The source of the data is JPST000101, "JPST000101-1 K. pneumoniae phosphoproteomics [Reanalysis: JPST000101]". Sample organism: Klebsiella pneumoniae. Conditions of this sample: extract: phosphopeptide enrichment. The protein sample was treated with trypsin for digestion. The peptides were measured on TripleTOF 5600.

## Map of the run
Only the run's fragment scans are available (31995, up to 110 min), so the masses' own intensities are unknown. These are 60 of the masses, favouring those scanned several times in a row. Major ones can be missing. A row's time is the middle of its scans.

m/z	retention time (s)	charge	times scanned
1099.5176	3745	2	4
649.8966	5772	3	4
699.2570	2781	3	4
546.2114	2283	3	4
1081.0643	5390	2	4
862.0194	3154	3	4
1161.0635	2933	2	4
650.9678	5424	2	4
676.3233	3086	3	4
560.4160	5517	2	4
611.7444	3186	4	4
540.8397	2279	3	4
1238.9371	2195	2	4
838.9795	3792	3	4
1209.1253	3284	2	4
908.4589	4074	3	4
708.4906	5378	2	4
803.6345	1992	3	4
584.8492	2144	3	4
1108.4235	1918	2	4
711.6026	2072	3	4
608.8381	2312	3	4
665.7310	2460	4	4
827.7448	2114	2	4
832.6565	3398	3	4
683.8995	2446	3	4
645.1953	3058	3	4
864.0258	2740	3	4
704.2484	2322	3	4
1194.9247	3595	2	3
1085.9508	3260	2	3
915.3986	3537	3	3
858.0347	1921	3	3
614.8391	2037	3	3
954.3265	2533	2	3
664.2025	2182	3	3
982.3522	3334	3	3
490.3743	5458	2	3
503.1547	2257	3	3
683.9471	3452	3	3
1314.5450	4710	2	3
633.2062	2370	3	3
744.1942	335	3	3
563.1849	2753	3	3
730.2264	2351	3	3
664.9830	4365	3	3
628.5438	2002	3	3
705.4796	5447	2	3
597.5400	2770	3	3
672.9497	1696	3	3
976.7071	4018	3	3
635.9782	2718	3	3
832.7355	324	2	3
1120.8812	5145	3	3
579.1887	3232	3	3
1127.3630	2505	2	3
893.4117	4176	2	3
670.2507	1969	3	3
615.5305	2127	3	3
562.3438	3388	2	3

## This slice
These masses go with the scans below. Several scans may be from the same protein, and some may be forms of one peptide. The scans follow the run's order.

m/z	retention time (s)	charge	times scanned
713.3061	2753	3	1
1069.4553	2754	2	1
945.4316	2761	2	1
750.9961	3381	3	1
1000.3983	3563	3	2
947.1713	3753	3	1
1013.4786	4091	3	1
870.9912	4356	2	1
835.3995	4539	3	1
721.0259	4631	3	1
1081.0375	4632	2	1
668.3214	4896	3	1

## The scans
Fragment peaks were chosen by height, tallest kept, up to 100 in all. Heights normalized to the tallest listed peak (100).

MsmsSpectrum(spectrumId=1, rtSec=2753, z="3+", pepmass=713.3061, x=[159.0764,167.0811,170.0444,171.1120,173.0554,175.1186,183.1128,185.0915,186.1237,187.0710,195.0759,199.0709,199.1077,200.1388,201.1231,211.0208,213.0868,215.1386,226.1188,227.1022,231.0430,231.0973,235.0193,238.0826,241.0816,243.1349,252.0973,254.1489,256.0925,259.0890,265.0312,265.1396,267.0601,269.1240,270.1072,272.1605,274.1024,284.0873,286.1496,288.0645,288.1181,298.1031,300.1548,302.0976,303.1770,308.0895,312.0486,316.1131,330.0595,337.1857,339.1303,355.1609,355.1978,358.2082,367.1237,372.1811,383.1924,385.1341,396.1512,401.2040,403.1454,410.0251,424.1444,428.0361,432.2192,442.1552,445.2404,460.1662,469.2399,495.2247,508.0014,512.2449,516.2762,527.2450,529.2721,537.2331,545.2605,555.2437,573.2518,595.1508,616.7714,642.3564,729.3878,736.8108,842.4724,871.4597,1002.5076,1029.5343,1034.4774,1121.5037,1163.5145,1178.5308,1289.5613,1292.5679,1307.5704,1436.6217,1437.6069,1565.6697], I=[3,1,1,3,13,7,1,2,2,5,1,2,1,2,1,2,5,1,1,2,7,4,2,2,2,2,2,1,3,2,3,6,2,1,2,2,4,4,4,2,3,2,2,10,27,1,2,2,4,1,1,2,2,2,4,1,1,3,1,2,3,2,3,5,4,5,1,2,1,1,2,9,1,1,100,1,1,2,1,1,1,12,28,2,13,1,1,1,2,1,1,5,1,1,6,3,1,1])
Best candidate: DGETGIEEGC[Glutathione]LSIPEQR (very likely)
Source protein: Peptide deformylase (def, A6TEU0)
Annotated peaks: 175.1186 [y1] | 303.1770 [y2] | 432.2192 [y3] | 529.2721 [y4] | 265.1396 [y4^2] | 642.3564 [y5] | 729.3878 [y6] | 842.4724 [y7] | 1307.5704 [y9] | 1436.6217 [y10] | 173.0554 [b2] | 302.0976 [b3] | 403.1454 [b4] | 460.1662 [b5] | 573.2518 [b6] | 286.1496 [y2-17] | 512.2449 [y4-17] | 616.7714 [y8-18^2] | 1289.5613 [y9-18] | 284.0873 [b3-18] | 385.1341 [b4-18] | 442.1552 [b5-18] | 555.2437 [b6-18] | 274.1024 [a3] | 159.0764 [int TG] | 171.1120 [int GI] | 183.1128 [int LS-18] | 187.0710 [int GE] | 199.1077 [int PE-28] | 201.1231 [int LS] | 213.0868 [int ET-18] | 215.1386 [int IE-28] | 227.1022 [int PE] | 231.0973 [int ET] | 243.1349 [int IE] | 254.1489 [int TGI-18] | 270.1072 [int GET-18] | 272.1605 [int TGI] | 288.1181 [int GET] | 298.1031 [int EEG-18] | 300.1548 [int GIE] | 316.1131 [int EEG] | 355.1609 [int PEQ] | 401.2040 [int ETGI] | 595.1508 [int EGC[Glutathione]]

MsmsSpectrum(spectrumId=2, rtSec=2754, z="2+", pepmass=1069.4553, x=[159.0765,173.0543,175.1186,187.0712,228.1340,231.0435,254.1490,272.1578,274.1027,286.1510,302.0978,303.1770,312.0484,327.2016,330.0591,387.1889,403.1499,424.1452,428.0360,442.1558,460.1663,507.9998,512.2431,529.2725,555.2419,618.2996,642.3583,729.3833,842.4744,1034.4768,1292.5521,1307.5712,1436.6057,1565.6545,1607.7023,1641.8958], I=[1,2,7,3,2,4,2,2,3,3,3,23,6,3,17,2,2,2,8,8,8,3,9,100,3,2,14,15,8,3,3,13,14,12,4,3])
The same neutral mass as scan 1, at another charge and at about the same time. Recurring here: that scan's y1, y2, y4, y5, y6, y7, y9 and y10.
Best candidate: DGETGIEEGC[Glutathione]LSIPEQR (very likely)
Source protein: Peptide deformylase (def, A6TEU0)
Annotated peaks: 175.1186 [y1] | 303.1770 [y2] | 529.2725 [y4] | 642.3583 [y5] | 729.3833 [y6] | 842.4744 [y7] | 1307.5712 [y9] | 1436.6057 [y10] | 1565.6545 [y11] | 173.0543 [b2] | 302.0978 [b3] | 403.1499 [b4] | 460.1663 [b5] | 286.1510 [y2-17] | 512.2431 [y4-17] | 442.1558 [b5-18] | 555.2419 [b6-18] | 274.1027 [a3] | 159.0765 [int TG] | 187.0712 [int GE] | 254.1490 [int TGI-18] | 272.1578 [int TGI]

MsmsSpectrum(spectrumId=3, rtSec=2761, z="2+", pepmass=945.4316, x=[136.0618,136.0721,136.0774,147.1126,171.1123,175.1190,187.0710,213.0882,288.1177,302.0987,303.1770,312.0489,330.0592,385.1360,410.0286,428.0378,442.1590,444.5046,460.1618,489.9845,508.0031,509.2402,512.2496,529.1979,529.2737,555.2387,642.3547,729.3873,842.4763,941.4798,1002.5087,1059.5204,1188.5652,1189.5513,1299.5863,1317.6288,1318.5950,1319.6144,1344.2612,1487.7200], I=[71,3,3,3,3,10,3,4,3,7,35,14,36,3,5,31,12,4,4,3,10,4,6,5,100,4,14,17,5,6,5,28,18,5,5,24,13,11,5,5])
Relative to scan 2, this peptide measures about 248.05 Da lighter. The peaks in common include scan 2's b3, b5, y1, y2, y4, y5, y6 and y7. Shifted by that mass: scan 2's y9 to 1059.5204, y10 to 1188.5652, y11 to 1317.6288.
Best candidate: DGETGIEEGC[Carbamidomethyl]LSIPEQR (near certain)
Source protein: Peptide deformylase (def, A6TEU0)
Annotated peaks: 175.1190 [y1] | 303.1770 [y2] | 529.2737 [y4] | 642.3547 [y5] | 729.3873 [y6] | 842.4763 [y7] | 1002.5087 [y8] | 1059.5204 [y9] | 1188.5652 [y10] | 1317.6288 [y11] | 1487.7200 [y13] | 302.0987 [b3] | 460.1618 [b5] | 512.2496 [y4-17] | 1299.5863 [y11-18] | 385.1360 [b4-18] | 442.1590 [b5-18] | 555.2387 [b6-18] | 171.1123 [int GI] | 187.0710 [int GE] | 288.1177 [int GET]

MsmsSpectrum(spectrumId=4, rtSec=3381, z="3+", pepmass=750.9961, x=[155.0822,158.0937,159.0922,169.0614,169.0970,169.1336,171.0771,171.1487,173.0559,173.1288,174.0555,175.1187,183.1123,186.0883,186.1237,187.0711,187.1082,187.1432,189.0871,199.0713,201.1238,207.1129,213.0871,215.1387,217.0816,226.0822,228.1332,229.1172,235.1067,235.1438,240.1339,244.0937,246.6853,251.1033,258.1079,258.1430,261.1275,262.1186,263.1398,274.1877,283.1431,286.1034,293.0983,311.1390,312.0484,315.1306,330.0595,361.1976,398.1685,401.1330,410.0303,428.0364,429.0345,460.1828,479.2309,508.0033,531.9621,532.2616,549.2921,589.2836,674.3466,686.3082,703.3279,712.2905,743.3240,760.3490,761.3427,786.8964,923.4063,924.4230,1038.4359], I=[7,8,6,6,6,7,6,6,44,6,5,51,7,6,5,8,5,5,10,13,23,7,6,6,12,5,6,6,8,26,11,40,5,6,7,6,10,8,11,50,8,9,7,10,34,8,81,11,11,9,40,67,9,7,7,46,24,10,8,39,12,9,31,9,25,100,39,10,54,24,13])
Best candidate: DGAASFYVVDTSDYGNGGNWR (near certain)
Source protein: Protein ydgH (ydgH, A0A2X3KKU5)
Annotated peaks: 175.1187 [y1] | 361.1976 [y2] | 532.2616 [y4] | 589.2836 [y5] | 703.3279 [y6] | 760.3490 [y7] | 923.4063 [y8] | 1038.4359 [y9] | 173.0559 [b2] | 244.0937 [b3] | 315.1306 [b4] | 712.2905 [b7] | 158.0937 [y1-17] | 686.3082 [y6-17] | 743.3240 [y7-17] | 761.3427 [y14-18^2] | 226.0822 [b3-18] | 171.0771 [int TS-18] | 189.0871 [int TS] | 199.0713 [int DT-18] | 207.1129 [int SF-28] | 217.0816 [int DT] | 235.1067 [int SF] | 235.1438 [int YV-28] | 263.1398 [int YV] | 283.1431 [int FY-28] | 311.1390 [int FY] | 398.1685 [int SFY] | 159.0922 [immonium W]

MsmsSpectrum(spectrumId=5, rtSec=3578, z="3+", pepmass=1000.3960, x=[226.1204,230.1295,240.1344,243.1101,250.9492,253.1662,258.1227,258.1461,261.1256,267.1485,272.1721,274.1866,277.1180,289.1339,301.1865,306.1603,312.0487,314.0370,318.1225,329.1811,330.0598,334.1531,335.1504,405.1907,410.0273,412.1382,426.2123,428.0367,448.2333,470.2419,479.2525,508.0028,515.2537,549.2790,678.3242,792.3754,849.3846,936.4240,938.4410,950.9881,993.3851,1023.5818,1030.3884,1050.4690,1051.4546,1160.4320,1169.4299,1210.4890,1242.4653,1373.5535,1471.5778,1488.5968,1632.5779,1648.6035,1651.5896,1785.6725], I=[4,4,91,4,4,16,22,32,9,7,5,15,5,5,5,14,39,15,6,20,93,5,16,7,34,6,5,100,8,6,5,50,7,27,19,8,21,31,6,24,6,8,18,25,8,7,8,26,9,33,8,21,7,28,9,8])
Best candidate: unknown

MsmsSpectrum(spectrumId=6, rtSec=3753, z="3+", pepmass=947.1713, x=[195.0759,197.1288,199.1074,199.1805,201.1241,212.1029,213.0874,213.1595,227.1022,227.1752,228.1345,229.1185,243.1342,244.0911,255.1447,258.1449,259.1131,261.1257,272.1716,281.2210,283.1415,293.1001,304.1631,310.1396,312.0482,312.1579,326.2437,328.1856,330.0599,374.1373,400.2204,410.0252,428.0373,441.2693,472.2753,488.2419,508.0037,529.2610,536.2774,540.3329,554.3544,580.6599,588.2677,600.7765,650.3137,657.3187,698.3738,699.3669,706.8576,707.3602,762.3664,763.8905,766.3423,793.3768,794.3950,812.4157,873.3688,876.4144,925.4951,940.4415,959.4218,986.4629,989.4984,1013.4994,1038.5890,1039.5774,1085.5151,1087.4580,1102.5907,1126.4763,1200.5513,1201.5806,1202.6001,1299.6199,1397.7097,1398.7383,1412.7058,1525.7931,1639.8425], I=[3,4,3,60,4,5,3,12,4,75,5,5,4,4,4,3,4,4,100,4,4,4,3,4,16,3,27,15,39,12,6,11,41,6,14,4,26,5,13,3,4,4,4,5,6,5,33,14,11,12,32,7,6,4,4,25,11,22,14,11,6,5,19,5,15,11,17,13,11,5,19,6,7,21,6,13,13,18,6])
Best candidate: IIVIDVSENREEQLVLINPEM[Oxidation]LEK (very likely)
Source protein: Peptide deformylase (def, A6TEU0)
Annotated peaks: 536.2774 [y4] | 762.3664 [y6] | 876.4144 [y7] | 989.4984 [y8] | 1102.5907 [y9] | 227.1752 [b2] | 326.2437 [b3] | 554.3544 [b5] | 699.3669 [b12^2] | 1525.7931 [b13] | 1039.5774 [b18^2] | 258.1449 [y2-18] | 472.2753 [y4-64] | 698.3738 [y6-64] | 812.4157 [y7-64] | 925.4951 [y8-64] | 1038.5890 [y9-64] | 199.1805 [a2] | 328.1856 [int VID] | 374.1373 [int PEM[Oxidation]] | 441.2693 [int IVID]

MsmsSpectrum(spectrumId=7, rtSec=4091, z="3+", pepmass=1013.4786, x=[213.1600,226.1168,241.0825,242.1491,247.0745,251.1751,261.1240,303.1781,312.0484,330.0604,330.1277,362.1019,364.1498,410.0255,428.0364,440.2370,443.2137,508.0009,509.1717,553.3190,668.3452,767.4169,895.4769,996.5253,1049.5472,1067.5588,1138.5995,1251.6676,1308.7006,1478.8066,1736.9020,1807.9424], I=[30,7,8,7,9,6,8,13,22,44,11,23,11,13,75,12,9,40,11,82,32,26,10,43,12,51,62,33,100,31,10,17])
Best candidate: IVDDMFDTMYAEEGIGLAATQVDIHQR (near certain)
Source protein: Peptide deformylase (def, A6TEU0)
Annotated peaks: 303.1781 [y2] | 440.2370 [y3] | 553.3190 [y4] | 668.3452 [y5] | 767.4169 [y6] | 895.4769 [y7] | 996.5253 [y8] | 1067.5588 [y9] | 1138.5995 [y10] | 1308.7006 [y12] | 1478.8066 [y14] | 1736.9020 [y16] | 1807.9424 [y17] | 213.1600 [b2] | 443.2137 [b4] | 1049.5472 [y9-18] | 242.1491 [int GLA] | 247.0745 [int DM] | 330.1277 [int VDD] | 362.1019 [int DDM] | 364.1498 [int FDT] | 509.1717 [int DDMF]

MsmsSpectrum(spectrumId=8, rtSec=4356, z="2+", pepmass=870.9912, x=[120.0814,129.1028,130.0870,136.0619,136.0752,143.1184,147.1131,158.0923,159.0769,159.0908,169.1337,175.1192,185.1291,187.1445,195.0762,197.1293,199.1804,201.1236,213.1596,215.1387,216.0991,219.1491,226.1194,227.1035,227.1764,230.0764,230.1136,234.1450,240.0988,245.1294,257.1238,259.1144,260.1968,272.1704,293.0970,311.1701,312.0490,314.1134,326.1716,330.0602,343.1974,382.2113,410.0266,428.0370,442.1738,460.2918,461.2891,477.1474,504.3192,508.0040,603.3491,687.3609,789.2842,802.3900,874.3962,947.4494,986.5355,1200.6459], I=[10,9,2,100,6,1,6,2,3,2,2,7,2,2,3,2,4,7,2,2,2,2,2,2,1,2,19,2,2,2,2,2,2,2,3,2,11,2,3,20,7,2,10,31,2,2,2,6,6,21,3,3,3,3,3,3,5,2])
Best candidate: KVDAVISILGDSAVEPK (long shot)
Source protein: ABC transporter substrate-binding protein (KPZU09_30460, A0A919HSZ5), if the peptide is right
Annotated peaks: 147.1131 [y1] | 802.3900 [y8] | 343.1974 [b3] | 129.1028 [y1-18] | 130.0870 [y1-17] | 326.1716 [b3-17] | 461.2891 [b9-18^2]

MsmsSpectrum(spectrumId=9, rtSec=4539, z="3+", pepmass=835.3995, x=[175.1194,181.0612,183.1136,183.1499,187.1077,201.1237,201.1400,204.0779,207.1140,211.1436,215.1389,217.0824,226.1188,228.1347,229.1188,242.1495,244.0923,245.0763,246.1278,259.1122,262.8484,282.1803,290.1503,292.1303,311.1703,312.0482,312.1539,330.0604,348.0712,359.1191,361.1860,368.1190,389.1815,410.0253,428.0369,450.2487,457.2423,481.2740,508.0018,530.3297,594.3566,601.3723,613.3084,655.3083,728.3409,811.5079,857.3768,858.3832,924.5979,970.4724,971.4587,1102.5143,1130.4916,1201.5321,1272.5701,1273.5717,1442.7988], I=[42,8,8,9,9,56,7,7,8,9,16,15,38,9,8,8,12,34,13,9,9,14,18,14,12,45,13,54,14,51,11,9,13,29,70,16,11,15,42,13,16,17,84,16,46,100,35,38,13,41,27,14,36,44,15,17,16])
Best candidate: YQGVVGLEGDTLAAC[Carbamidomethyl]LEDYFQR (very likely)
Source protein: 33 kDa chaperonin (hslO, A0A6B2HY19)
Annotated peaks: 175.1194 [y1] | 450.2487 [y3] | 613.3084 [y4] | 728.3409 [y5] | 857.3768 [y6] | 970.4724 [y7] | 1130.4916 [y8] | 1201.5321 [y9] | 1272.5701 [y10] | 292.1303 [b2] | 1102.5143 [b11-17] | 1273.5717 [y10 isotope]

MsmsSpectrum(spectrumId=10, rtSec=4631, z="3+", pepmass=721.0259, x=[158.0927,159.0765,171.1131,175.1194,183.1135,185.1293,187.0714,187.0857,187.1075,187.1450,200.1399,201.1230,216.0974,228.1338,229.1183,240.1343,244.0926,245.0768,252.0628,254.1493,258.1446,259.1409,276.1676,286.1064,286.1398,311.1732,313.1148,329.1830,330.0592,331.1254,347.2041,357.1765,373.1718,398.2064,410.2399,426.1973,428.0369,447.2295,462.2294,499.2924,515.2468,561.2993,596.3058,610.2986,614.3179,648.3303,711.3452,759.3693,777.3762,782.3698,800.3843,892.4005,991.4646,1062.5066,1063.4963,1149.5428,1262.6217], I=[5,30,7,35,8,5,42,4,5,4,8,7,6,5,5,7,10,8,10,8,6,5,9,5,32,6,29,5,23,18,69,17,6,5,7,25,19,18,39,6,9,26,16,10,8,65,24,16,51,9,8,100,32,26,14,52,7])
Best candidate: DAGSIAVGEVISAVDESVDATR (near certain)
Source protein: HTH-type transcriptional regulator IscR (iscR, A6TCF2)
Annotated peaks: 175.1194 [y1] | 276.1676 [y2] | 347.2041 [y3] | 462.2294 [y4] | 561.2993 [y5] | 648.3303 [y6] | 777.3762 [y7] | 892.4005 [y8] | 991.4646 [y9] | 1062.5066 [y10] | 1149.5428 [y11] | 1262.6217 [y12] | 187.0714 [b2] | 244.0926 [b3] | 331.1254 [b4] | 515.2468 [b6] | 614.3179 [b7] | 800.3843 [b9] | 158.0927 [y1-17] | 259.1409 [y2-17] | 759.3693 [y7-18] | 313.1148 [b4-18] | 426.1973 [b5-18] | 596.3058 [b7-18] | 782.3698 [b9-18] | 159.0765 [a2] | 216.0974 [a3] | 171.1131 [int AV] | 183.1135 [int SI-18] | 185.1293 [int IA] | 187.1075 [int SV] | 201.1230 [int SI] | 228.1338 [int AVG] | 229.1183 [int EV] | 240.1343 [int GSI-18] | 245.0768 [int DE] | 258.1446 [int GSI] | 286.1398 [int VGE] | 329.1830 [int AGSI] | 357.1765 [int AVGE] | 373.1718 [int SAVD]

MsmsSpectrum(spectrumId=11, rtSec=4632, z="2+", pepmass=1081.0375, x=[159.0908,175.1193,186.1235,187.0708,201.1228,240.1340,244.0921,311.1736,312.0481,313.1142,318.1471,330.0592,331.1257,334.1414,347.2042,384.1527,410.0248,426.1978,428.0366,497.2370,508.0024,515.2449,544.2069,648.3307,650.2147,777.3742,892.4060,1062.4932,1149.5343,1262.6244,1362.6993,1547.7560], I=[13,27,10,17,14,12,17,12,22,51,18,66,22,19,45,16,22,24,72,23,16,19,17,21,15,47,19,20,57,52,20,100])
Same neutral mass as scan 10, in a different charge state and at about the same time. Shared peaks include that scan's y1, y3, y6, y7, y8, y10, y11 and y12.
Best candidate: DAGSIAVGEVISAVDESVDATR (near certain)
Source protein: HTH-type transcriptional regulator IscR (iscR, A6TCF2)
Annotated peaks: 175.1193 [y1] | 347.2042 [y3] | 648.3307 [y6] | 777.3742 [y7] | 892.4060 [y8] | 1062.4932 [y10] | 1149.5343 [y11] | 1262.6244 [y12] | 1547.7560 [y15] | 187.0708 [b2] | 244.0921 [b3] | 331.1257 [b4] | 515.2449 [b6] | 313.1142 [b4-18] | 426.1978 [b5-18] | 497.2370 [b6-18] | 201.1228 [int SI]

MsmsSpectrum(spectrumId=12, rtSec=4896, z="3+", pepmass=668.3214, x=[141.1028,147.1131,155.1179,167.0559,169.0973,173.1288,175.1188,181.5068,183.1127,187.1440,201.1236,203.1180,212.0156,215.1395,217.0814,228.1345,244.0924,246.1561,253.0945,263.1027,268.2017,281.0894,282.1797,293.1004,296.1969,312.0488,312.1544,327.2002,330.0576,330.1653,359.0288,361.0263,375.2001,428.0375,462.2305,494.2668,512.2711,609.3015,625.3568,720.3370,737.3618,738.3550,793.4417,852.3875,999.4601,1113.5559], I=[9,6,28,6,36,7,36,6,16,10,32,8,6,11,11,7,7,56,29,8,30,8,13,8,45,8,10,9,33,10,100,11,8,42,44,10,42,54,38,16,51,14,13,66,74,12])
Best candidate: S[Phospho]LITDLPAIFDQFSEAR (likely); else SLIT[Phospho]DLPAIFDQFSEAR (long shot)
Source protein: 2-hydroxyglutaryl-CoA dehydratase subunit D (NCTC13465_04719, A0A2X3HI88)
Annotated peaks for the leading candidate: 175.1188 [y1] | 246.1561 [y2] | 375.2001 [y3] | 462.2305 [y4] | 609.3015 [y5] | 737.3618 [y6] | 852.3875 [y7] | 999.4601 [y8] | 281.0894 [b2] | 720.3370 [y6-17] | 183.1127 [b2-98] | 296.1969 [b3-98] | 512.2711 [b5-98] | 625.3568 [b6-98] | 793.4417 [b8-98] | 253.0945 [a2] | 141.1028 [int PA-28] | 169.0973 [int PA] | 187.1440 [int IT-28] | 215.1395 [int IT] | 217.0814 [int TD] | 244.0924 [int DQ] | 263.1027 [int FD] | 282.1797 [int LPA] | 312.1544 [int ITD-18] | 330.1653 [int ITD]

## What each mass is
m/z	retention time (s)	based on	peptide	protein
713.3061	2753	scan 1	DGETGIEEGC[Glutathione]LSIPEQR	def
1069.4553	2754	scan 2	DGETGIEEGC[Glutathione]LSIPEQR	def
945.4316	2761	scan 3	DGETGIEEGC[Carbamidomethyl]LSIPEQR	def
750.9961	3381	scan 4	DGAASFYVVDTSDYGNGGNWR	ydgH
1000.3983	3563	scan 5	unknown	-
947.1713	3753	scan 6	IIVIDVSENREEQLVLINPEM[Oxidation]LEK	def
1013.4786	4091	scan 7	IVDDMFDTMYAEEGIGLAATQVDIHQR	def
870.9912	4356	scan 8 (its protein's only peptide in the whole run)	KVDAVISILGDSAVEPK (only a guess)	ABC transporter substrate-binding protein (A0A919HSZ5), if the peptide is right (rests on one peptide)
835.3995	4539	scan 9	YQGVVGLEGDTLAAC[Carbamidomethyl]LEDYFQR	hslO
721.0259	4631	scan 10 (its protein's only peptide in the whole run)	DAGSIAVGEVISAVDESVDATR	iscR (rests on one peptide)
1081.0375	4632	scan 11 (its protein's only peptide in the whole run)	DAGSIAVGEVISAVDESVDATR	iscR (rests on one peptide)
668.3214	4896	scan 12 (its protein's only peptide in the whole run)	S[Phospho]LITDLPAIFDQFSEAR (site uncertain)	2-hydroxyglutaryl-CoA dehydratase subunit D (A0A2X3HI88) (rests on one peptide)

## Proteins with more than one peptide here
- Scans 1, 2, 3, 6 and 7: 3 peptides of Peptide deformylase (def, A6TEU0). These scans cover residues 31-98 of its 169 residues.